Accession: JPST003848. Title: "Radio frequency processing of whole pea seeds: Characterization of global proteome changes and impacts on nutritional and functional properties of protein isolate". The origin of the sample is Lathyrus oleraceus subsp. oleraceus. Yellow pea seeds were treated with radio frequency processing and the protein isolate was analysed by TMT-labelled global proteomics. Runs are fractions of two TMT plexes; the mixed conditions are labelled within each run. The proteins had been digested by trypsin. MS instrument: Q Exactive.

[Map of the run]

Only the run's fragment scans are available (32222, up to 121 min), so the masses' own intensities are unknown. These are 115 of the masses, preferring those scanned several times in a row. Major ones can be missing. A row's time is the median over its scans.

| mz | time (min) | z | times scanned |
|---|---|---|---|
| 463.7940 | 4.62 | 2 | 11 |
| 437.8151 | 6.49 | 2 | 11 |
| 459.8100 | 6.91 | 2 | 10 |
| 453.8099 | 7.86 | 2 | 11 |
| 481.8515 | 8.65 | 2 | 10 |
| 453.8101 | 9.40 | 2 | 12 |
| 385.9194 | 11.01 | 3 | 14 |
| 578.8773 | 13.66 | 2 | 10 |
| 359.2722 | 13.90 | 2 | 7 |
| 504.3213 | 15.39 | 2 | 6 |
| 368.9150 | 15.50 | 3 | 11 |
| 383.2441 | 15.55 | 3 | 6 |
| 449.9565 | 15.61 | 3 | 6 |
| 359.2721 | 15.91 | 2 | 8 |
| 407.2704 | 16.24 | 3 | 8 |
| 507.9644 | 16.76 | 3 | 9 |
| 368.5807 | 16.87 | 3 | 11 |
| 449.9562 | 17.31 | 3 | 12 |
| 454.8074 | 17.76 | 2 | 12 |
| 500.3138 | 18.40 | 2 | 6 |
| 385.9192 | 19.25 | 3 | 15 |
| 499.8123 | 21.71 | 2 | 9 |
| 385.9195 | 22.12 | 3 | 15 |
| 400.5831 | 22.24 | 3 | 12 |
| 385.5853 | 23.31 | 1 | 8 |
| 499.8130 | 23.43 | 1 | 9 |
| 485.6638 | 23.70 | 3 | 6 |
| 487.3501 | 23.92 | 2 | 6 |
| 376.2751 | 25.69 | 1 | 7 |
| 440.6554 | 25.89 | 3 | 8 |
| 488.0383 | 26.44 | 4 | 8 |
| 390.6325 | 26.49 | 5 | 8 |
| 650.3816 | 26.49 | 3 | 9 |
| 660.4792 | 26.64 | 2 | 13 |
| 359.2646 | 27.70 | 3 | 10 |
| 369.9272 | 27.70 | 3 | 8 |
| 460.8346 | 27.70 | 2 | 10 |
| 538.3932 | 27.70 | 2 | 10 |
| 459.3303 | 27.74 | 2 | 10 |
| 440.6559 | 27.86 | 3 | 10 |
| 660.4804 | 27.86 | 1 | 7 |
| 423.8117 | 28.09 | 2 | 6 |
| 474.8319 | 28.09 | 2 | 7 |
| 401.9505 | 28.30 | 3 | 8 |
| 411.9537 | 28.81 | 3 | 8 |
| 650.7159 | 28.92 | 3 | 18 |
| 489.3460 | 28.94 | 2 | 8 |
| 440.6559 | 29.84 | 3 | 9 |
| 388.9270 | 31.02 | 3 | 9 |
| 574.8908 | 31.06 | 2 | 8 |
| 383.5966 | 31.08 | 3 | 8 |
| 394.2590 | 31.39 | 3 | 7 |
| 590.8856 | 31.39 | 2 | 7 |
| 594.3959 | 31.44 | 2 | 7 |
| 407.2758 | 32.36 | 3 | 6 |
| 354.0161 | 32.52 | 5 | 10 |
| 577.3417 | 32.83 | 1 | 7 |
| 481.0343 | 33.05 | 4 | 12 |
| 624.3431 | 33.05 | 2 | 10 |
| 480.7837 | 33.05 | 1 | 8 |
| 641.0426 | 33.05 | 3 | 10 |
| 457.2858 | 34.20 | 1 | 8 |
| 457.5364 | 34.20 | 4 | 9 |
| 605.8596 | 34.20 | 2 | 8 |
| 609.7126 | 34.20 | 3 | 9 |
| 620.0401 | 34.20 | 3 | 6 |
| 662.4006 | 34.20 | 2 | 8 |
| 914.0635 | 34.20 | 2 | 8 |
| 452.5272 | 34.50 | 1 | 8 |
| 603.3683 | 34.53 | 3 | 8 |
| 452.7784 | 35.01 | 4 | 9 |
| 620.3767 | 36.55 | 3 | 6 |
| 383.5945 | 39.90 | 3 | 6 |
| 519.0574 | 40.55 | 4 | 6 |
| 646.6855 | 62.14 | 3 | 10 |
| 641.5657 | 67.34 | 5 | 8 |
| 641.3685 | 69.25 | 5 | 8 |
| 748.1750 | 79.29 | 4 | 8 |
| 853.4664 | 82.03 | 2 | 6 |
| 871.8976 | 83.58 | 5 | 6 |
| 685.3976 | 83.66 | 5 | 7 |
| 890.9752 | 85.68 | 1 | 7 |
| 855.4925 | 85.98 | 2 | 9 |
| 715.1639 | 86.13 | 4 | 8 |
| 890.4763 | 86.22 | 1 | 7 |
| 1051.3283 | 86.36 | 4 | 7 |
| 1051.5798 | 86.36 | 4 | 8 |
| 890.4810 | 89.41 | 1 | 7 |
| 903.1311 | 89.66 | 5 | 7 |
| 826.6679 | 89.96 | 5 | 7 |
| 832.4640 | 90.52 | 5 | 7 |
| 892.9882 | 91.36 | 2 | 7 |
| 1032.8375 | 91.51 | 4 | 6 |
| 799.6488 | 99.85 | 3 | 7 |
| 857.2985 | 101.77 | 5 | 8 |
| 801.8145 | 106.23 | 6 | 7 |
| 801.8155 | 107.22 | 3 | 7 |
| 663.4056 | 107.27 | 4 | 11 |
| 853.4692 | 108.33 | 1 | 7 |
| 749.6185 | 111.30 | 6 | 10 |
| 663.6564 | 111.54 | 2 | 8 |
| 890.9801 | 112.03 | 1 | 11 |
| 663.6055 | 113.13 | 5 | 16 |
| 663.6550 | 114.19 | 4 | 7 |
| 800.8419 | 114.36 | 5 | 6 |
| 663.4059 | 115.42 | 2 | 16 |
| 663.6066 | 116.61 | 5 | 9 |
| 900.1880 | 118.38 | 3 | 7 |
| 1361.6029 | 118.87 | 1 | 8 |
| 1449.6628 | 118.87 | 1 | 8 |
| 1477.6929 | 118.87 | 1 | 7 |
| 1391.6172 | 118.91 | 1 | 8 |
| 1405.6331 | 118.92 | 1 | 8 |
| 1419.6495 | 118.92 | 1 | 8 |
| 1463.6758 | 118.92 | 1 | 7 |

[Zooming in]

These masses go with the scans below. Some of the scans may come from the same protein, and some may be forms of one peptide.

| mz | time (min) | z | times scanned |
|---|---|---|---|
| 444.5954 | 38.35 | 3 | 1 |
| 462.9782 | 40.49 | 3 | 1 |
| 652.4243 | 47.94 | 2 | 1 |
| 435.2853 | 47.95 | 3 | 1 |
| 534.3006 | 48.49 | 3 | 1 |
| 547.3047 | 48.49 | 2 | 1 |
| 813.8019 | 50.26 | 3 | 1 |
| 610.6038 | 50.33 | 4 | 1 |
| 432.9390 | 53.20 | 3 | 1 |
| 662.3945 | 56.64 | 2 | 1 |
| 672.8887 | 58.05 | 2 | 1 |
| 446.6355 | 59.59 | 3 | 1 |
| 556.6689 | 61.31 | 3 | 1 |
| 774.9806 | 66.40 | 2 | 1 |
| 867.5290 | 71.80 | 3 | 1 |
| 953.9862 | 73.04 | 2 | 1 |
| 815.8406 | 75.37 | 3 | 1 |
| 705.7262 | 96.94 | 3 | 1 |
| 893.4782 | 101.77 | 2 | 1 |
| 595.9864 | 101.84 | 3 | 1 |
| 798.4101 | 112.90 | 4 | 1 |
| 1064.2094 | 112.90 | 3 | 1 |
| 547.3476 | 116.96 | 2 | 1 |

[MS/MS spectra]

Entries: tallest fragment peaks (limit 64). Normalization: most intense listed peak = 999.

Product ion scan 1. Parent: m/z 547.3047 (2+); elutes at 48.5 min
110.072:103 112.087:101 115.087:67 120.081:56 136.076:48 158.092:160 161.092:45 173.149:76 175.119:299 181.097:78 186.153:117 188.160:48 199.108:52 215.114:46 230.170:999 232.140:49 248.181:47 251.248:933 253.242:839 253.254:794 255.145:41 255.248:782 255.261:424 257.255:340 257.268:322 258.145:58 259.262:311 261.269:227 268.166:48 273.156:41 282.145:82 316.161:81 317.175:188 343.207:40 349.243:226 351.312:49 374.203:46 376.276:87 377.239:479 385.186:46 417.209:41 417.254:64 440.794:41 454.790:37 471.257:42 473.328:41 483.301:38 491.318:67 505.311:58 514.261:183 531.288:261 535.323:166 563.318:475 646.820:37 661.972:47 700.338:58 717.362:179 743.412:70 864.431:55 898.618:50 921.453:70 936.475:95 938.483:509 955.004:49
Annotation:
* 112.087 = imm R-NH3
* 120.081 = imm F
* 158.092 = y1-NH3
* 175.119 = y1
* 215.114 = y2-NH3
* 230.170 = tag ion
* 232.140 = y2
* 316.161 = y3-NH3
* 349.243 = a1
* 377.239 = b1
* 385.186 = internal-WPT
* 417.209 = y4-NH3
* 514.261 = y5-NH3
* 531.288 = y5
* 535.323 = a2
* 563.318 = b2
* 700.338 = y6-NH3
* 717.362 = y6
* 743.412 = b4-H2O
Proposed peptides:
1) (tmt)-FWPTTGR - 90%
Source protein: Glycine dehydrogenase (decarboxylating), mitochondrial (GDCSP, P26969)

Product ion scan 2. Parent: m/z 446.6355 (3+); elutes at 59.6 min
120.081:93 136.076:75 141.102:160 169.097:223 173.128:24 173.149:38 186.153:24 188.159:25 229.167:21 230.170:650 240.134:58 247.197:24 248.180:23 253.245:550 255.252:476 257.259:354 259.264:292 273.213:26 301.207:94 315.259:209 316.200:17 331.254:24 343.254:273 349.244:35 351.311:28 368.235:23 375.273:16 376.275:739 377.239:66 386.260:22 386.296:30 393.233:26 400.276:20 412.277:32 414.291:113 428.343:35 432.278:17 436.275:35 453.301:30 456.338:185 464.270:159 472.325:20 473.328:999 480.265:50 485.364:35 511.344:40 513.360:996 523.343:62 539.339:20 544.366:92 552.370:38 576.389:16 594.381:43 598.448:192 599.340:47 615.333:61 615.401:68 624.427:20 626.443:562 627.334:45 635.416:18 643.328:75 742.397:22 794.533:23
Annotation:
* 141.102 = internal-PA-CO
* 169.097 = internal-PA
* 230.170 = tag ion
* 240.134 = internal-PAA
* 315.259 = a1
* 343.254 = b1
* 376.275 = y1
* 428.343 = a2
* 456.338 = b2
* 473.328 = y2
* 485.364 = a3
* 513.360 = b3
* 544.366 = y3
* 598.448 = a4
* 615.401 = y4
* 626.443 = b4
* 794.533 = b6
Proposed peptides:
1) (tmt)-IIGIPAAPK(tmt) - 99%
Source protein: Uncharacterized protein (KIW84_021645, A0A9D4Y8S3)

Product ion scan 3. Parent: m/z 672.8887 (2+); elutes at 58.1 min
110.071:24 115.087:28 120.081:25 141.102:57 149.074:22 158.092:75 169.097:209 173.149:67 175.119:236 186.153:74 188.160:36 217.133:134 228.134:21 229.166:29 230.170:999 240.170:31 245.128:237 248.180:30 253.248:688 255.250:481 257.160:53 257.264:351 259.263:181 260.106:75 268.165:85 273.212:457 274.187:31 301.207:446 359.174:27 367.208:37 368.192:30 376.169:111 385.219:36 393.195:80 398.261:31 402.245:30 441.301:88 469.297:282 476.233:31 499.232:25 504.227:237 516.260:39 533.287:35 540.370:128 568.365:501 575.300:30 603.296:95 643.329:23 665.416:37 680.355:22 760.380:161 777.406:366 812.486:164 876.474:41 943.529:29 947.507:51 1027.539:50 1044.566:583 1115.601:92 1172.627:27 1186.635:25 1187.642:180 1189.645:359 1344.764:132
Annotation:
* 120.081 = imm F
* 141.102 = internal-PA-CO
* 158.092 = y1-NH3
* 169.097 = internal-PA
* 175.119 = y1
* 217.133 = internal-PF-CO
* 228.134 = internal-QV
* 230.170 = tag ion
* 245.128 = internal-PF
* 257.160 = y2-NH3
* 260.106 = internal-MQ
* 268.165 = internal-PAV
* 273.212 = a1
* 274.187 = y2
* 301.207 = b1
* 359.174 = internal-MQV
* 376.169 = internal-PFM
* 385.219 = y3-NH3
* 398.261 = b2
* 402.245 = y3
* 441.301 = a3
* 469.297 = b3
* 504.227 = internal-PFMQ
* 516.260 = y4-NH3
* 533.287 = y4
* 540.370 = a4
* 568.365 = b4
* 603.296 = internal-PFMQV
* 643.329 = internal-PAVPFM
* 665.416 = b5
* 680.355 = y5
* 760.380 = y6-NH3
* 777.406 = y6
* 812.486 = b6
* 876.474 = y7
* 943.529 = b7
* 947.507 = y8
* 1027.539 = y9-NH3
* 1044.566 = y9
* 1344.764 = parent
Proposed peptides:
1) (tmt)-APAVPFMQVR - 99%
Source protein: Uncharacterized protein (KIW84_021645, A0A9D4Y8S3)

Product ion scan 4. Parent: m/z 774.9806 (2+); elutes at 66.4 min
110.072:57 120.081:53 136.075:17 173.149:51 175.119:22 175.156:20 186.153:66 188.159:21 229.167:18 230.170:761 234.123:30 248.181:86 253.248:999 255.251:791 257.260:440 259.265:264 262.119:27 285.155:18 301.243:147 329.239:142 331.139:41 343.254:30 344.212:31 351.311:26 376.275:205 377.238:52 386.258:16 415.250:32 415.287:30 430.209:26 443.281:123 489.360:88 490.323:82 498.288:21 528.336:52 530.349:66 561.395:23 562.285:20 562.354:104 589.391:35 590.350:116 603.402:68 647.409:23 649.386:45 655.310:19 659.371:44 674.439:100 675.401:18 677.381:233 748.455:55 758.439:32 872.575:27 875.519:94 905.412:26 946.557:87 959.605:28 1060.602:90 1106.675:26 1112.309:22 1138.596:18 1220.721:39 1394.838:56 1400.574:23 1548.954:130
Annotation:
* 120.081 = imm F
* 230.170 = tag ion
* 285.155 = internal-VAN
* 301.243 = a1
* 329.239 = b1
* 376.275 = y1
* 415.287 = a2
* 443.281 = b2
* 489.360 = y2
* 562.354 = a3
* 590.350 = b3
* 603.402 = y3
* 649.386 = a4
* 659.371 = b4-H2O
* 674.439 = y4
* 677.381 = b4
* 758.439 = b5-H2O
* 872.575 = y6
* 875.519 = b6
* 946.557 = b7
* 959.605 = y7
* 1060.602 = b8
* 1106.675 = y8
* 1220.721 = y9
* 1548.954 = parent
Proposed peptides:
1) (tmt)-VNFSVVANLK(tmt) - 99%
Source protein: 4-alpha-glucanotransferase (KIW84_052095, A0A9D5ABI3)

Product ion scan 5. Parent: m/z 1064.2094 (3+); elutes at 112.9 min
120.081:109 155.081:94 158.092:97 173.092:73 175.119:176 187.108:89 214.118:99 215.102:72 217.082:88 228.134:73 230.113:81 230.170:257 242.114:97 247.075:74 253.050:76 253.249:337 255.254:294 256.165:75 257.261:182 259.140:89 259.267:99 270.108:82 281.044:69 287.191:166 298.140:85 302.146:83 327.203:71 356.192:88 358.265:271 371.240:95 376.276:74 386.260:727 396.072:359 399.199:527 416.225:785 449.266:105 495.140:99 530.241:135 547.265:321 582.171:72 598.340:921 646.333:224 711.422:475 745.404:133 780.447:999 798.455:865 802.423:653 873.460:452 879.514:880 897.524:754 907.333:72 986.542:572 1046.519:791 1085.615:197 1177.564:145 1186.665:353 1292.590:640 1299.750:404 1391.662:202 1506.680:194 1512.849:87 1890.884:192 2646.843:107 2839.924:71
Annotation:
* 155.081 = internal-PG
* 158.092 = y1-NH3
* 173.092 = internal-TA
* 175.119 = y1
* 187.108 = internal-SV
* 214.118 = internal-NV
* 215.102 = internal-DV
* 217.082 = internal-DT
* 228.134 = internal-AGV
* 230.170 = tag ion
* 242.114 = internal-PGS
* 247.075 = internal-MD
* 253.050 = internal-C[+45.9877]M-CO
* 256.165 = internal-GVV
* 281.044 = internal-C[+45.9877]M
* 287.191 = b1
* 302.146 = y3-NH3
* 327.203 = internal-NVL
* 358.265 = a2
* 386.260 = b2
* 396.072 = internal-C[+45.9877]MD
* 399.199 = y4-NH3
* 416.225 = y4
* 495.140 = internal-VC[+45.9877]MD
* 530.241 = y5-NH3
* 547.265 = y5
* 598.340 = b4
* 646.333 = y6
* 711.422 = b5
* 745.404 = y7
* 780.447 = b6-H2O
* 798.455 = b6
* 802.423 = y8
* 873.460 = y9
* 879.514 = b7-H2O
* 897.524 = b7
* 986.542 = y10
* 1046.519 = b8
* 1085.615 = y11
* 1177.564 = b9
* 1186.665 = y12
* 1292.590 = b10
* 1299.750 = y13
* 1391.662 = b11
* 1506.680 = b12
* 1512.849 = y15
Proposed peptides:
1) [+229.1629]-GVPDISVC[+45.9877]MDVDTANVLTVLAGVVMPGSR - 90%
Source protein: Uncharacterized protein (KIW84_021645, A0A9D4Y8S3)

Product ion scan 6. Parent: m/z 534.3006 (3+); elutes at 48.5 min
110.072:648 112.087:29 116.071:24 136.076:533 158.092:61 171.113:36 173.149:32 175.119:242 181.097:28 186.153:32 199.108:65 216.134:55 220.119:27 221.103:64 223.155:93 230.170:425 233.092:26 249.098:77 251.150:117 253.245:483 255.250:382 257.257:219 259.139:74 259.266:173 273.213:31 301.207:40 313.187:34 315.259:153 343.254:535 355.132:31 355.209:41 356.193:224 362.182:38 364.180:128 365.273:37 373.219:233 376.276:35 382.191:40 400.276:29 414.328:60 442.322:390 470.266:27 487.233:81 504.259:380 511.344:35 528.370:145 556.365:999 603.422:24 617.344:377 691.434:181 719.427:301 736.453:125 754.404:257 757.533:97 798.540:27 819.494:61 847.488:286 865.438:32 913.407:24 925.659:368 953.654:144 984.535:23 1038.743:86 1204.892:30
Annotation:
* 110.072 = imm H
* 112.087 = imm R-NH3
* 136.076 = imm Y
* 158.092 = y1-NH3
* 171.113 = internal-PT-CO
* 175.119 = y1
* 181.097 = internal-PT-H2O
* 199.108 = internal-PT
* 223.155 = internal-HL-CO
* 230.170 = tag ion
* 251.150 = internal-HL
* 259.139 = y2-NH3
* 315.259 = a1
* 343.254 = b1
* 355.209 = y3-H2O
* 356.193 = y3-NH3
* 373.219 = y3
* 382.191 = internal-HLM
* 414.328 = a2
* 442.322 = b2
* 487.233 = y4-NH3
* 504.259 = y4
* 528.370 = a3
* 556.365 = b3
* 617.344 = y5
* 691.434 = a4
* 719.427 = b4
* 754.404 = y6
* 819.494 = a5
* 847.488 = b5
* 865.438 = y7-NH3
Proposed peptides:
1) (tmt)-LVNYQHLMPTR - 99%
Source protein: 60S ribosomal protein L27 (KIW84_014168, A0A9D5BME2)

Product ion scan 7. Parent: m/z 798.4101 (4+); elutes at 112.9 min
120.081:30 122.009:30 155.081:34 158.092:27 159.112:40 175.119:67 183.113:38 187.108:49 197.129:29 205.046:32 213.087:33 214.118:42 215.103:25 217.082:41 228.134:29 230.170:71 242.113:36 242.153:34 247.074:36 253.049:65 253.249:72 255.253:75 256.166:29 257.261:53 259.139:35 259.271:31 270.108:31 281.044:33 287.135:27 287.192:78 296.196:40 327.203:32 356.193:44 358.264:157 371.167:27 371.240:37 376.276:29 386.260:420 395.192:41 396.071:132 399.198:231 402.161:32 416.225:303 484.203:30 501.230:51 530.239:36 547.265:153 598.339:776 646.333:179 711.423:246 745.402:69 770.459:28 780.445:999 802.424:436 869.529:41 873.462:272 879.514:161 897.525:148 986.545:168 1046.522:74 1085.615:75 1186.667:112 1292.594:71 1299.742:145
The same neutral mass as scan 5, in a different charge state and at about the same time. Shared peaks include scan 5's y6, y7, y8, y9, y10, y11, y12 and y13.
Annotation:
* 155.081 = internal-PG
* 158.092 = y1-NH3
* 159.112 = internal-SV-CO
* 175.119 = y1
* 187.108 = internal-SV
* 197.129 = internal-VP
* 213.087 = internal-PD
* 214.118 = internal-NV
* 215.103 = internal-DV
* 217.082 = internal-DT
* 228.134 = internal-AGV
* 230.170 = tag ion
* 242.113 = internal-PGS
* 247.074 = internal-MD
* 253.049 = internal-C[+45.9877]M-CO
* 256.166 = internal-GVV
* 281.044 = internal-C[+45.9877]M
* 287.135 = internal-TAN
* 287.192 = b1
* 327.203 = internal-NVL
* 358.264 = a2
* 386.260 = b2
* 396.071 = internal-C[+45.9877]MD
* 399.198 = y4-NH3
* 402.161 = internal-DTAN
* 416.225 = y4
* 530.239 = y5-NH3
* 547.265 = y5
* 598.339 = b4
* 646.333 = y6
* 711.423 = b5
* 745.402 = y7
* 780.445 = b6-H2O
* 802.424 = y8
* 869.529 = a7
* 873.462 = y9
* 879.514 = b7-H2O
* 897.525 = b7
* 986.545 = y10
* 1046.522 = b8
* 1085.615 = y11
* 1186.667 = y12
* 1292.594 = b10
* 1299.742 = y13
Proposed peptides:
1) [+229.1629]-GVPDISVC[+45.9877]MDVDTANVLTVLAGVVMPGSR - 90%
Source protein: Uncharacterized protein (KIW84_021645, A0A9D4Y8S3)

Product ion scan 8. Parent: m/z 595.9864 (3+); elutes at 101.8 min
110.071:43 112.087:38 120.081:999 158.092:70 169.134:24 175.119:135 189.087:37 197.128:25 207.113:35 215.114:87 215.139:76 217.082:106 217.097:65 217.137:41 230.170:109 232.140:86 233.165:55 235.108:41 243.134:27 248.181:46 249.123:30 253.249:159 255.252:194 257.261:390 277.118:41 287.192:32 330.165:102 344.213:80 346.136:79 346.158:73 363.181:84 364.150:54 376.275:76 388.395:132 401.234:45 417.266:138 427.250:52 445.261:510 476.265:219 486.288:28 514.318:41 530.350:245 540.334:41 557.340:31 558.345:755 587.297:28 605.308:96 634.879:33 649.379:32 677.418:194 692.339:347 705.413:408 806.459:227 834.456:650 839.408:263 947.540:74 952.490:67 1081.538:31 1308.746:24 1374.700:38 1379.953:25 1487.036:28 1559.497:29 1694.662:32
Annotation:
* 112.087 = imm R-NH3
* 120.081 = imm F
* 158.092 = y1-NH3
* 175.119 = y1
* 189.087 = internal-SE-CO
* 197.128 = internal-TL-H2O
* 207.113 = internal-FS-CO
* 215.114 = y2-NH3
* 215.139 = internal-TL
* 217.082 = internal-SE
* 217.097 = internal-FS-H2O
* 230.170 = tag ion
* 232.140 = y2
* 235.108 = internal-FS
* 243.134 = internal-EI
* 249.123 = internal-FE-CO
* 277.118 = internal-FE
* 287.192 = b1
* 330.165 = internal-SEL
* 344.213 = b2
* 346.158 = y3-NH3
* 363.181 = y3
* 364.150 = internal-FSE
* 417.266 = a3
* 427.250 = b3-H2O
* 445.261 = b3
* 476.265 = y4
* 530.350 = a4
* 540.334 = b4-H2O
* 558.345 = b4
* 587.297 = y5-H2O
* 605.308 = y5
* 677.418 = a5
* 692.339 = y6
* 705.413 = b5
* 806.459 = a6
* 834.456 = b6
* 839.408 = y7
* 947.540 = b7
* 952.490 = y8
* 1081.538 = y9
Proposed peptides:
1) (tmt)-GGTLFEIFSELMGR - 99%
Source protein: Pyruvate dehydrogenase E1 component subunit alpha (KIW84_043797, A0A9D5AV12)

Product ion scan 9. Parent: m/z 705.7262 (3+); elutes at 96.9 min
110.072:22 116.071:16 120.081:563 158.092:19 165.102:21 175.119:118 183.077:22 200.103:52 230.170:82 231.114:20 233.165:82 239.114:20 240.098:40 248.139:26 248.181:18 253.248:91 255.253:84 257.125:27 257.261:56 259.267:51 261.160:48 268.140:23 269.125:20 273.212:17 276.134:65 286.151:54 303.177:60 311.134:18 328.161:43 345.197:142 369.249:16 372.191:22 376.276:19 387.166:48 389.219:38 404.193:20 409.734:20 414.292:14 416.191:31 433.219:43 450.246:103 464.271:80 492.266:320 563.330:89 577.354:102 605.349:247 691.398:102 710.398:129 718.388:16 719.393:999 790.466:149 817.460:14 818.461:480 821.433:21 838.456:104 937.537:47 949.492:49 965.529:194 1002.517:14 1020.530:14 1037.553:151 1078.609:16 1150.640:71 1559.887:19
Annotation:
* 120.081 = imm F
* 158.092 = y1-NH3
* 175.119 = y1
* 200.103 = internal-AQ
* 230.170 = tag ion
* 233.165 = internal-FI-CO
* 248.139 = internal-QF-CO
* 257.125 = internal-QQ
* 261.160 = internal-FI
* 276.134 = internal-QF
* 286.151 = y2-NH3
* 303.177 = y2
* 328.161 = internal-AQQ
* 345.197 = b1
* 389.219 = internal-QFL
* 404.193 = internal-QQF
* 433.219 = y3-NH3
* 450.246 = y3
* 464.271 = a2
* 492.266 = b2
* 563.330 = y4
* 577.354 = a3
* 605.349 = b3
* 691.398 = a4
* 710.398 = y5
* 719.393 = b4
* 790.466 = a5
* 818.461 = b5
* 821.433 = y6-NH3
* 838.456 = y6
* 937.537 = a6
* 949.492 = y7-NH3
* 965.529 = b6
* 1020.530 = y8-NH3
* 1037.553 = y8
* 1078.609 = b7
* 1150.640 = y9
Proposed peptides:
1) (tmt)-DFINVFIAQQFLFQR - 99%
Source protein: 4-alpha-glucanotransferase (KIW84_052095, A0A9D5ABI3)

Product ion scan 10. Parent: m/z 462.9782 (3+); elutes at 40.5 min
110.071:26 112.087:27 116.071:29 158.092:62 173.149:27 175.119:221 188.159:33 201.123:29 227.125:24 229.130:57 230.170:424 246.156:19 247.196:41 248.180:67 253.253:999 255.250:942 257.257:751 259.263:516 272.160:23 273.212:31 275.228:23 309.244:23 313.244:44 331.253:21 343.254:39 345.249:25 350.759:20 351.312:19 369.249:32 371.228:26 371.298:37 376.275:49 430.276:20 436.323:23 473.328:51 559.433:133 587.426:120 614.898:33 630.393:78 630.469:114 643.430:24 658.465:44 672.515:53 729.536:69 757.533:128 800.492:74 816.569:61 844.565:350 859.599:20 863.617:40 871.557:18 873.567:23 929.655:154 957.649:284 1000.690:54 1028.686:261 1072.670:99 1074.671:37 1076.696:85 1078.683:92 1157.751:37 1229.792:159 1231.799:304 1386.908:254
Annotation:
* 112.087 = imm R-NH3
* 158.092 = y1-NH3
* 175.119 = y1
* 229.130 = y2-NH3
* 230.170 = tag ion
* 246.156 = y2
* 272.160 = internal-SLA
* 369.249 = internal-LAIA
* 371.228 = internal-AVSL
* 430.276 = y4
* 559.433 = a1
* 587.426 = b1
* 630.393 = y6
* 630.469 = a2
* 658.465 = b2
* 729.536 = a3
* 757.533 = b3
* 800.492 = y8
* 816.569 = a4
* 844.565 = b4
* 929.655 = a5
* 957.649 = b5
* 1000.690 = a6
* 1028.686 = b6
Proposed peptides:
1) (tmt)-K(tmt)AVSLAIAR - 99%
Source protein: Proteasome subunit beta (KIW84_050865, A0A9D4WIJ8)

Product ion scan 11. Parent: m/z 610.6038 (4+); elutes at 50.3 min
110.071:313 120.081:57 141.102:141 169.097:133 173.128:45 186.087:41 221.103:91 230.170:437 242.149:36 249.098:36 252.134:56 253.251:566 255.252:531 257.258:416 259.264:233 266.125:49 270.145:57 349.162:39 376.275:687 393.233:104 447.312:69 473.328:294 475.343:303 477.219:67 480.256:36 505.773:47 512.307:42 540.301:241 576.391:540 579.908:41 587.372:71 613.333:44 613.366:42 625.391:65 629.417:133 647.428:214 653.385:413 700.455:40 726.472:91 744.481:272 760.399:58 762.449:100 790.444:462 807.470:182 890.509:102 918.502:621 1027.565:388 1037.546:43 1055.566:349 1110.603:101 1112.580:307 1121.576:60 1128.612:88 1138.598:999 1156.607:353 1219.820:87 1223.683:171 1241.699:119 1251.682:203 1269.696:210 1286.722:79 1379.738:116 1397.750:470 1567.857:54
Annotation:
* 110.071 = imm H
* 120.081 = imm F
* 141.102 = internal-PA-CO
* 169.097 = internal-PA
* 186.087 = internal-GQ
* 230.170 = tag ion
* 242.149 = internal-IQ
* 252.134 = internal-PAT-H2O
* 266.125 = internal-HQ
* 270.145 = internal-PAT
* 376.275 = y1
* 393.233 = b1
* 475.343 = y2
* 480.256 = internal-QHTI
* 512.307 = a2
* 540.301 = b2
* 576.391 = y3
* 625.391 = a3
* 629.417 = y4-H2O
* 647.428 = y4
* 653.385 = b3
* 726.472 = y5-H2O
* 744.481 = y5
* 762.449 = a4
* 790.444 = b4
* 890.509 = a5
* 918.502 = b5
* 1027.565 = a6
* 1037.546 = b6-H2O
* 1055.566 = b6
* 1128.612 = a7
* 1138.598 = b7-H2O
* 1156.607 = b7
* 1241.699 = a8
* 1251.682 = b8-H2O
* 1269.696 = b8
* 1379.738 = b9-H2O
* 1397.750 = b9
* 1567.857 = b11
Proposed peptides:
1) (tmt)-YFLHQHTIQLGQPATVK(tmt) - 99%
Source protein: Proteasome subunit beta (KIW84_050865, A0A9D4WIJ8)

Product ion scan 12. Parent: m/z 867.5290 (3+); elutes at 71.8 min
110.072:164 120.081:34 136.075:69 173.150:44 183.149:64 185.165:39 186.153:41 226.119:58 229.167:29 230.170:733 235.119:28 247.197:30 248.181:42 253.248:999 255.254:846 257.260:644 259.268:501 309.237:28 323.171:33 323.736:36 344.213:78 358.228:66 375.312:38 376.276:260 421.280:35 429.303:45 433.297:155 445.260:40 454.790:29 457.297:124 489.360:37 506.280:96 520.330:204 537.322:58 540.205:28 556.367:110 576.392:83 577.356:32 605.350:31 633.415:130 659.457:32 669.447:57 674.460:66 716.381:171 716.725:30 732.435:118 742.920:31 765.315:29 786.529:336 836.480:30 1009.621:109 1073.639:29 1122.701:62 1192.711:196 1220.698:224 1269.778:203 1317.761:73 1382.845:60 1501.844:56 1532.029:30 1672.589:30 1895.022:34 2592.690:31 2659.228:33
Annotation:
* 120.081 = imm F
* 230.170 = tag ion
* 358.228 = b1
* 376.276 = y1
* 445.260 = b2
* 489.360 = y2
* 537.322 = b6++
* 576.392 = y3
* 716.381 = b5
* 742.920 = b10-NH3++
* 786.529 = y5
* 1073.639 = b6
* 1192.711 = a7
* 1220.698 = b7
* 1317.761 = b8
* 1501.844 = b10
Proposed peptides:
1) (tmt)-QSVGDK(tmt)FPPSLTVPLSLK(tmt) - 99%
Source protein: MGS-like domain-containing protein (KIW84_056180, A0A9D5AKZ2)

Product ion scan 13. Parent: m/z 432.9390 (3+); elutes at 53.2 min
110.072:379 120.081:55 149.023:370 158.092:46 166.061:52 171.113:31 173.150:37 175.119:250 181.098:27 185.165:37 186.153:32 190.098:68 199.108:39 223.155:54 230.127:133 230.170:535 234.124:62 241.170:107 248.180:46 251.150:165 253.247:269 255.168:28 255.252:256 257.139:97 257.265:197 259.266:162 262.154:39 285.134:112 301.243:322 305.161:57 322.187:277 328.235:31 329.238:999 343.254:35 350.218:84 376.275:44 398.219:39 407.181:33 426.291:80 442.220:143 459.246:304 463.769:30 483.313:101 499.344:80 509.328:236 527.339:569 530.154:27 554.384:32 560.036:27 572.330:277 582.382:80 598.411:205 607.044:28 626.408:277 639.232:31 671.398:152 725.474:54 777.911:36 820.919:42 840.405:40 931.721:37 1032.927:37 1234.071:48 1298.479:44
Annotation:
* 110.072 = imm H
* 120.081 = imm F
* 158.092 = y1-NH3
* 171.113 = internal-PT-CO
* 175.119 = y1
* 181.098 = internal-PT-H2O
* 199.108 = internal-PT
* 223.155 = internal-LH-CO
* 230.127 = y3++
* 230.170 = tag ion
* 251.150 = internal-LH
* 257.139 = internal-HF-CO
* 285.134 = internal-HF
* 301.243 = a1
* 305.161 = y2-NH3
* 322.187 = y2
* 329.238 = b1
* 350.218 = internal-VLH
* 398.219 = internal-LHF
* 426.291 = b2
* 442.220 = y3-NH3
* 459.246 = y3
* 499.344 = a3
* 509.328 = b3-H2O
* 527.339 = b3
* 572.330 = y4
* 598.411 = a4
* 626.408 = b4
* 671.398 = y5
* 725.474 = b5
Proposed peptides:
1) (tmt)-VPTVVLHFR - 99%
Source protein: Aspartyl protease protein 2 (KIW84_030133, A0A9D4XS65)

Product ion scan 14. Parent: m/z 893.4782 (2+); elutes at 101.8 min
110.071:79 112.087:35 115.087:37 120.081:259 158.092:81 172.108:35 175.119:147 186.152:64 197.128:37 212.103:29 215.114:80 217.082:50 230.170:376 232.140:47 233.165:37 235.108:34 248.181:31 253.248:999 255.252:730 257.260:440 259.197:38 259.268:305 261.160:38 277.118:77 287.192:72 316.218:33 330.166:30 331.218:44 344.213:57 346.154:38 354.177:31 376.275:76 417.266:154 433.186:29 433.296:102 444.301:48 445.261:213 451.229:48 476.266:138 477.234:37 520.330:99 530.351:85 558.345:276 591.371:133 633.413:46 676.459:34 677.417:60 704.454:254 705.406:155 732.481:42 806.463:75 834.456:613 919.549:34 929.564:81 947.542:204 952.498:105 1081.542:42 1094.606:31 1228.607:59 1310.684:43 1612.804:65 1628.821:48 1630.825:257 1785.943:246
The same neutral mass as scan 8, at another charge and at about the same time. Shared peaks include that scan's b4, b6, b7, y1, y2, y4, y8 and y9.
Annotation:
* 112.087 = imm R-NH3
* 120.081 = imm F
* 158.092 = y1-NH3
* 175.119 = y1
* 215.114 = y2-NH3
* 230.170 = tag ion
* 232.140 = y2
* 259.197 = a1
* 287.192 = b1
* 316.218 = a2
* 330.166 = internal-SEL
* 344.213 = b2
* 346.154 = y3-NH3
* 417.266 = a3
* 445.261 = b3
* 476.266 = y4
* 477.234 = internal-EIFS
* 530.351 = a4
* 558.345 = b4
* 806.463 = a6
* 834.456 = b6
* 919.549 = a7
* 947.542 = b7
* 952.498 = y8
* 1081.542 = y9
* 1094.606 = b8
* 1228.607 = y10
* 1310.684 = b10
* 1785.943 = parent
Proposed peptides:
1) (tmt)-GGTLFEIFSELMGR - 99%
Source protein: Pyruvate dehydrogenase E1 component subunit alpha (KIW84_043797, A0A9D5AV12)

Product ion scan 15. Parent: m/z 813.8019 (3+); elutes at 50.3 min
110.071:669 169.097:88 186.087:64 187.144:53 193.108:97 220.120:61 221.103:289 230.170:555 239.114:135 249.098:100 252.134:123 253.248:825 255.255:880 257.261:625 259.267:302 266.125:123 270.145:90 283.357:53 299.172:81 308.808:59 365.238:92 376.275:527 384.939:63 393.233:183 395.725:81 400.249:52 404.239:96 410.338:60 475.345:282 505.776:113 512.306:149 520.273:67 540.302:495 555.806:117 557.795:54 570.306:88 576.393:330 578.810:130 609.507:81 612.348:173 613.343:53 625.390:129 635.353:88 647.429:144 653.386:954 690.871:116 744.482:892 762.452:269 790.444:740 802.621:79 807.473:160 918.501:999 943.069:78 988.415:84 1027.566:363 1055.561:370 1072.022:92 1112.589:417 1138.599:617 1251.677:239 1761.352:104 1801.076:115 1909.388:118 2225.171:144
Same neutral mass as scan 11, in a different charge state and at about the same time. Shared peaks include scan 11's b4, b5, b6, y1, y2, y3, y4 and y5.
Annotation:
* 110.071 = imm H
* 169.097 = internal-PA
* 186.087 = internal-GQ
* 221.103 = internal-HT-H2O
* 230.170 = tag ion
* 239.114 = internal-HT
* 252.134 = internal-PAT-H2O
* 266.125 = internal-HQ
* 270.145 = internal-PAT
* 299.172 = internal-QLG
* 365.238 = a1
* 376.275 = y1
* 393.233 = b1
* 395.725 = b4++
* 475.345 = y2
* 512.306 = a2
* 540.302 = b2
* 576.393 = y3
* 578.810 = b7++
* 625.390 = a3
* 635.353 = b8++
* 647.429 = y4
* 653.386 = b3
* 690.871 = b9-NH3++
* 744.482 = y5
* 762.452 = a4
* 790.444 = b4
* 918.501 = b5
* 1027.566 = a6
* 1055.561 = b6
* 1138.599 = b7-H2O
* 1251.677 = b8-H2O
Proposed peptides:
1) (tmt)-YFLHQHTIQLGQPATVK(tmt) - 99%
Source protein: Proteasome subunit beta (KIW84_050865, A0A9D4WIJ8)

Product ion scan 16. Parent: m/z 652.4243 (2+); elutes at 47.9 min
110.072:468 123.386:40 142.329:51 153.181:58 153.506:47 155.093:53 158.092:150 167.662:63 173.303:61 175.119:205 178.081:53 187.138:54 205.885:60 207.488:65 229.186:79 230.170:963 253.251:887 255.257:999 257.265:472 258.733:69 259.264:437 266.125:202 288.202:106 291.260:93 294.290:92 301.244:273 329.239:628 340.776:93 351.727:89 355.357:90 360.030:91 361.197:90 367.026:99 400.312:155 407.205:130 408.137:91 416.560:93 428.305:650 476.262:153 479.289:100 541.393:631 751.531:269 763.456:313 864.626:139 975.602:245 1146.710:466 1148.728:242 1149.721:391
Annotation:
* 110.072 = imm H
* 158.092 = y1-NH3
* 175.119 = y1
* 230.170 = tag ion
* 288.202 = y2
* 301.244 = a1
* 329.239 = b1
* 400.312 = a2
* 428.305 = b2
* 476.262 = internal-PLHQ
* 541.393 = b3
* 751.531 = b5
* 763.456 = y6
* 975.602 = y8
Proposed peptides:
1) (tmt)-VVIPLHQLR - 98%
Source protein: Cleavage polyadenylation factor subunit fip1 (KIW84_051560, A0A9D4WMP9)

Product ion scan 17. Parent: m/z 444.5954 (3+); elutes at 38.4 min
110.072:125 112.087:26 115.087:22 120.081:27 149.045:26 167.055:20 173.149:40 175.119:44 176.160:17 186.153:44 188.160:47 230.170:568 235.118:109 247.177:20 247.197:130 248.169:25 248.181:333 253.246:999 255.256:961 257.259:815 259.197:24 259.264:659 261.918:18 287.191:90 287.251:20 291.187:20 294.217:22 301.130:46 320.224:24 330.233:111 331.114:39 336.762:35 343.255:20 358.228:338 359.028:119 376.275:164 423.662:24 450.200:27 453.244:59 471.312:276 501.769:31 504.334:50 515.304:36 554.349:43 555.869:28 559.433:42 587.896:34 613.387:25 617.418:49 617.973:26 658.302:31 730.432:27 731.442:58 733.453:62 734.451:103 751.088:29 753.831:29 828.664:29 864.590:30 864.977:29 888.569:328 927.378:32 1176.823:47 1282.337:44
Annotation: none
Proposed peptides: unknown

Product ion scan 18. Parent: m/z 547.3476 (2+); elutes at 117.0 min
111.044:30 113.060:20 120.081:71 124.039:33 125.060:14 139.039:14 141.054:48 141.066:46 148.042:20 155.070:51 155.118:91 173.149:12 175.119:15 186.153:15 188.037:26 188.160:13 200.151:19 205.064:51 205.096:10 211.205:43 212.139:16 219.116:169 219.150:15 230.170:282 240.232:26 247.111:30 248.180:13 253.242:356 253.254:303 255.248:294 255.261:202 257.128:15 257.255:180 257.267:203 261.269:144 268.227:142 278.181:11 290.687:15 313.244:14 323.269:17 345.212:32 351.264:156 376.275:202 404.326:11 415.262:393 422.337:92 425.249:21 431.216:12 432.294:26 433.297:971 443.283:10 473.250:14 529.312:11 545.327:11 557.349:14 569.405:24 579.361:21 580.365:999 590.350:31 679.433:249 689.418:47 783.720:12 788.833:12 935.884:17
Annotation: none
Proposed peptides: none found

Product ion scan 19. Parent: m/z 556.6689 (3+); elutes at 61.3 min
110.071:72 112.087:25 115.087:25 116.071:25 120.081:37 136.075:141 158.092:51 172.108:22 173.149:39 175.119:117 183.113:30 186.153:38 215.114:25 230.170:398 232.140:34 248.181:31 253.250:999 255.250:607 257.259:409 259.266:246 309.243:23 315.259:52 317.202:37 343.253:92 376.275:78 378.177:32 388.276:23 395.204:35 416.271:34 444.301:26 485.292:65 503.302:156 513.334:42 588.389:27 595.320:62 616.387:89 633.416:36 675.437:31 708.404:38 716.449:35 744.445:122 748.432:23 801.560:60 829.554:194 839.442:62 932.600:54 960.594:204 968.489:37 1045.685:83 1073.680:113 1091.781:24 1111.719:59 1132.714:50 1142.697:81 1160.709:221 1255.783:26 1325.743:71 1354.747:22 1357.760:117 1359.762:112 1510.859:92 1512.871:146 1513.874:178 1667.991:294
Annotation:
* 112.087 = imm R-NH3
* 136.075 = imm Y
* 158.092 = y1-NH3
* 175.119 = y1
* 215.114 = y2-NH3
* 230.170 = tag ion
* 232.140 = y2
* 315.259 = a1
* 343.253 = b1
* 378.177 = y3-NH3
* 395.204 = y3
* 595.320 = y5
* 708.404 = y6
* 801.560 = a3
* 829.554 = b3
* 839.442 = y7
* 932.600 = a4
* 960.594 = b4
* 968.489 = y8
* 1045.685 = a5
* 1073.680 = b5
* 1132.714 = a6
* 1142.697 = b6-H2O
* 1160.709 = b6
* 1255.783 = b7-H2O
* 1325.743 = y9
* 1667.991 = parent
Proposed peptides:
1) (tmt)-LK(tmt)EMLSLYGR - 99%
Source protein: 4-alpha-glucanotransferase (KIW84_052095, A0A9D5ABI3)

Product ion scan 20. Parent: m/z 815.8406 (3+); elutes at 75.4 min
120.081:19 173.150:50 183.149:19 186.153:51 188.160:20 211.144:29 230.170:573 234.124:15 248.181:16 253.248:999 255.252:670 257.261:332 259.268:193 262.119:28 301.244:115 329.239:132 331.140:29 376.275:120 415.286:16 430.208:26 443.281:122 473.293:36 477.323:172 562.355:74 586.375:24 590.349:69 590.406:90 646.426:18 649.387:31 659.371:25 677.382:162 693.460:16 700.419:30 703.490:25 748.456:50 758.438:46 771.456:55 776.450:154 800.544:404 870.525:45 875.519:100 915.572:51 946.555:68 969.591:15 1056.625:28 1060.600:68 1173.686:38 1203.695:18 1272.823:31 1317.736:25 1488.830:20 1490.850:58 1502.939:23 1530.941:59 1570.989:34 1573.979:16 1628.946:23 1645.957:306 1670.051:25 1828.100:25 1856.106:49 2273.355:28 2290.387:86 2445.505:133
Relative to scan 4, the neutral mass is about 896.55 Da heavier. The peaks in common include that scan's b1, b2, b3, b4, b6, b7, b8 and y1. Shifted by that mass: scan 4's y4 to 1570.989 (y10 here).
Annotation:
* 120.081 = imm F
* 183.149 = internal-PL-CO
* 211.144 = internal-PL
* 230.170 = tag ion
* 234.124 = internal-NF-CO
* 262.119 = internal-NF
* 301.244 = a1
* 329.239 = b1
* 376.275 = y1
* 415.286 = a2
* 443.281 = b2
* 473.293 = internal-K(tmt)D
* 477.323 = y2
* 562.355 = a3
* 586.375 = internal-LK(tmt)D
* 590.349 = b3
* 590.406 = y3
* 649.387 = a4
* 659.371 = b4-H2O
* 677.382 = b4
* 693.460 = y8++
* 700.419 = internal-NLK(tmt)D
* 703.490 = y4
* 748.456 = a5
* 758.438 = b5-H2O
* 776.450 = b5
* 800.544 = y5
* 875.519 = b6
* 915.572 = y6
* 946.555 = b7
* 1060.600 = b8
* 1173.686 = b9
* 1272.823 = y7
* 1502.939 = a10
* 1530.941 = b10
* 1570.989 = y10
* 1628.946 = b11-NH3
* 1645.957 = b11
* 1670.051 = y11
* 1828.100 = a13
* 1856.106 = b13
* 2445.505 = parent
Proposed peptides:
1) (tmt)-VNFSVVANLK(tmt)DPLITK(tmt) - 99%
Source protein: 4-alpha-glucanotransferase (KIW84_052095, A0A9D5ABI3)

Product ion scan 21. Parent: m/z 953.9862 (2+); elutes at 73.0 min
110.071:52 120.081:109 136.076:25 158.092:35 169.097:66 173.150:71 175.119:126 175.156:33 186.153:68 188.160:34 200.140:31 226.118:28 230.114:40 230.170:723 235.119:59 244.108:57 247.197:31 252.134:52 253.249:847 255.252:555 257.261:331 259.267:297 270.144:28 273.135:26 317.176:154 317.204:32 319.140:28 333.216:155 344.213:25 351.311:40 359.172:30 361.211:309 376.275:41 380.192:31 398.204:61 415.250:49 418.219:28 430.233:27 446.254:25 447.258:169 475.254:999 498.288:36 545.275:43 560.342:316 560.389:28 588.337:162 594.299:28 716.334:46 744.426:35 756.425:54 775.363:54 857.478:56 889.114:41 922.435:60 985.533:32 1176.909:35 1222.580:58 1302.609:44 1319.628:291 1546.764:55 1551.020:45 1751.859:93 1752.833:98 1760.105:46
Annotation:
* 120.081 = imm F
* 158.092 = y1-NH3
* 169.097 = internal-PA
* 175.119 = y1
* 230.114 = internal-TQ
* 230.170 = tag ion
* 244.108 = internal-WG
* 252.134 = internal-PAT-H2O
* 270.144 = internal-PAT
* 319.140 = internal-FGN
* 333.216 = a1
* 361.211 = b1
* 398.204 = internal-PATQ
* 418.219 = y3
* 447.258 = a2
* 475.254 = b2
* 545.275 = internal-PATQF
* 560.342 = a3
* 588.337 = b3
* 756.425 = b5
* 775.363 = y6
* 857.478 = b6
* 922.435 = y7
* 985.533 = b7
* 1222.580 = y10
* 1302.609 = y11-NH3
* 1319.628 = y11
* 1546.764 = b12
Proposed peptides:
1) (tmt)-MNIPATQFGNWGWR - 99%
Source protein: 4-alpha-glucanotransferase (KIW84_052095, A0A9D5ABI3)

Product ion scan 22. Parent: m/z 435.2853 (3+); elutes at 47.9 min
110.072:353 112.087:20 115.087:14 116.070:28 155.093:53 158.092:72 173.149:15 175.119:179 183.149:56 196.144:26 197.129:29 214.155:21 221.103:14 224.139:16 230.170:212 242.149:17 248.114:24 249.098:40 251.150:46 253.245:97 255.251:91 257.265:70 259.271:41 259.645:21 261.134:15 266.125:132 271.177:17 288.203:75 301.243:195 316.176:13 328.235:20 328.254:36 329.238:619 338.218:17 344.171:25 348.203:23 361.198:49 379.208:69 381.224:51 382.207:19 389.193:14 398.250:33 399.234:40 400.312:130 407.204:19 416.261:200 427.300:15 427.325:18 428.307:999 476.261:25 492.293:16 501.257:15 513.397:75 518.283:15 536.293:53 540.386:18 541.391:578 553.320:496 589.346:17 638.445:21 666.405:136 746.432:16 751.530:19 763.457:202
Same neutral mass as scan 16, in a different charge state and at about the same time. Shared peaks include that scan's b1, b2, b3, b5, y1, y2 and y6.
Annotation:
* 110.072 = imm H
* 112.087 = imm R-NH3
* 158.092 = y1-NH3
* 175.119 = y1
* 214.155 = internal-QL-CO
* 230.170 = tag ion
* 242.149 = internal-QL
* 251.150 = internal-LH
* 266.125 = internal-HQ
* 271.177 = y2-NH3
* 288.203 = y2
* 301.243 = a1
* 329.238 = b1
* 348.203 = internal-PLH
* 379.208 = internal-LHQ
* 398.250 = y3-H2O
* 399.234 = y3-NH3
* 400.312 = a2
* 416.261 = y3
* 428.307 = b2
* 476.261 = internal-PLHQ
* 492.293 = internal-LHQL
* 513.397 = a3
* 536.293 = y4-NH3
* 541.391 = b3
* 553.320 = y4
* 589.346 = internal-PLHQL
* 638.445 = b4
* 666.405 = y5
* 746.432 = y6-NH3
* 751.530 = b5
* 763.457 = y6
Proposed peptides:
1) (tmt)-VVIPLHQLR - 99%
Source protein: Cleavage polyadenylation factor subunit fip1 (KIW84_051560, A0A9D4WMP9)

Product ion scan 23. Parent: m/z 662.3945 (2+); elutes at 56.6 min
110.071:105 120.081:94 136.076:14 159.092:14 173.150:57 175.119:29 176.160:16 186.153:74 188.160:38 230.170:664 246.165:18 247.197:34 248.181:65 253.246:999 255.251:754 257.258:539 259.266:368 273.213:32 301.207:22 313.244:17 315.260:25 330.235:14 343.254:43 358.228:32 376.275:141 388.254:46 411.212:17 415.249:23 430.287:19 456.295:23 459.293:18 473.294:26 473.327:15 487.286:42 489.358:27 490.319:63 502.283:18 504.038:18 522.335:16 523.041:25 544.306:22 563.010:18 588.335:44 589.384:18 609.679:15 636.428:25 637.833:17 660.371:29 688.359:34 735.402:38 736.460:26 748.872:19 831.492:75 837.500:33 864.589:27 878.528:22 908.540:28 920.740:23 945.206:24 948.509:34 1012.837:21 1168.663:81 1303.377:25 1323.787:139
Annotation:
* 120.081 = imm F
* 159.092 = imm W
* 230.170 = tag ion
* 376.275 = y1
* 388.254 = a1
* 459.293 = a2
* 473.294 = y2-NH3
* 487.286 = b2
* 490.319 = y2
* 588.335 = b3
* 589.384 = y3
* 735.402 = b4
* 736.460 = y4
* 837.500 = y5
* 908.540 = y6
* 948.509 = b6
* 1323.787 = parent
Proposed peptides:
1) (tmt)-WATFVNK(tmt) - 90%
Source protein: beta-galactosidase (KIW84_044850, A0A9D4XIS7)

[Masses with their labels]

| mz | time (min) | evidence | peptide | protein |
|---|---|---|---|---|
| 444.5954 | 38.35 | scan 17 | unknown | - |
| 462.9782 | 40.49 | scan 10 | (tmt)-K(tmt)AVSLAIAR | Proteasome subunit beta (A0A9D4WIJ8) |
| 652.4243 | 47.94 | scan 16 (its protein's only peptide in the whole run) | (tmt)-VVIPLHQLR | Cleavage polyadenylation factor subunit fip1 (A0A9D4WMP9) (rests on one peptide) |
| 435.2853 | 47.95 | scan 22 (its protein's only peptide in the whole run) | (tmt)-VVIPLHQLR | Cleavage polyadenylation factor subunit fip1 (A0A9D4WMP9) (rests on one peptide) |
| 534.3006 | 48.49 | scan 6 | (tmt)-LVNYQHLMPTR | 60S ribosomal protein L27 (A0A9D5BME2) |
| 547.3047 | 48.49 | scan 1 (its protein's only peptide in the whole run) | (tmt)-FWPTTGR | GDCSP (rests on one peptide) |
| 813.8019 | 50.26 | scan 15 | (tmt)-YFLHQHTIQLGQPATVK(tmt) | Proteasome subunit beta (A0A9D4WIJ8) |
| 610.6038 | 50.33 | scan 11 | (tmt)-YFLHQHTIQLGQPATVK(tmt) | Proteasome subunit beta (A0A9D4WIJ8) |
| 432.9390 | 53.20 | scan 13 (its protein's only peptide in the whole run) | (tmt)-VPTVVLHFR | Aspartyl protease protein 2 (A0A9D4XS65) (rests on one peptide) |
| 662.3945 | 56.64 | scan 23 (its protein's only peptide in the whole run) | (tmt)-WATFVNK(tmt) | beta-galactosidase (A0A9D4XIS7) (rests on one peptide) |
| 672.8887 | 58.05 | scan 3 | (tmt)-APAVPFMQVR | Uncharacterized protein (A0A9D4Y8S3) |
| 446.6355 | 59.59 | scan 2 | (tmt)-IIGIPAAPK(tmt) | Uncharacterized protein (A0A9D4Y8S3) |
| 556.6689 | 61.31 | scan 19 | (tmt)-LK(tmt)EMLSLYGR | 4-alpha-glucanotransferase (A0A9D5ABI3) |
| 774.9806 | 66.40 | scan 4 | (tmt)-VNFSVVANLK(tmt) | 4-alpha-glucanotransferase (A0A9D5ABI3) |
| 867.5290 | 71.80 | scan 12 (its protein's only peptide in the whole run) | (tmt)-QSVGDK(tmt)FPPSLTVPLSLK(tmt) | MGS-like domain-containing protein (A0A9D5AKZ2) (rests on one peptide) |
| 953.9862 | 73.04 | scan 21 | (tmt)-MNIPATQFGNWGWR | 4-alpha-glucanotransferase (A0A9D5ABI3) |
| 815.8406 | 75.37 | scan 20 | (tmt)-VNFSVVANLK(tmt)DPLITK(tmt) | 4-alpha-glucanotransferase (A0A9D5ABI3) |
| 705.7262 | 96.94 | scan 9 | (tmt)-DFINVFIAQQFLFQR | 4-alpha-glucanotransferase (A0A9D5ABI3) |
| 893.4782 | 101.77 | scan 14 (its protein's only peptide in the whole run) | (tmt)-GGTLFEIFSELMGR | Pyruvate dehydrogenase E1 component subunit alpha (A0A9D5AV12) (rests on one peptide) |
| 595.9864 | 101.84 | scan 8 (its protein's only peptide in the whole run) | (tmt)-GGTLFEIFSELMGR | Pyruvate dehydrogenase E1 component subunit alpha (A0A9D5AV12) (rests on one peptide) |
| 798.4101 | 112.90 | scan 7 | [+229.1629]-GVPDISVC[+45.9877]MDVDTANVLTVLAGVVMPGSR | Uncharacterized protein (A0A9D4Y8S3) |
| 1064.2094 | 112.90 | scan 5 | [+229.1629]-GVPDISVC[+45.9877]MDVDTANVLTVLAGVVMPGSR | Uncharacterized protein (A0A9D4Y8S3) |
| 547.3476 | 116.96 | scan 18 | unknown | - |

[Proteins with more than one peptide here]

- Scans 2, 3, 5 and 7: 3 peptides of Uncharacterized protein (KIW84_021645, A0A9D4Y8S3). These scans cover residues 203-250 of its 281 residues.
- Scans 4, 9, 19, 20 and 21: 5 peptides of 4-alpha-glucanotransferase (KIW84_052095, A0A9D5ABI3). These scans cover residues 170-185, 256-270, 532-545 and 562-571 of its 572 residues.
- Scans 10, 11 and 15: 2 peptides of Proteasome subunit beta (KIW84_050865, A0A9D4WIJ8). These scans cover residues 74-90 and 171-179 of its 232 residues.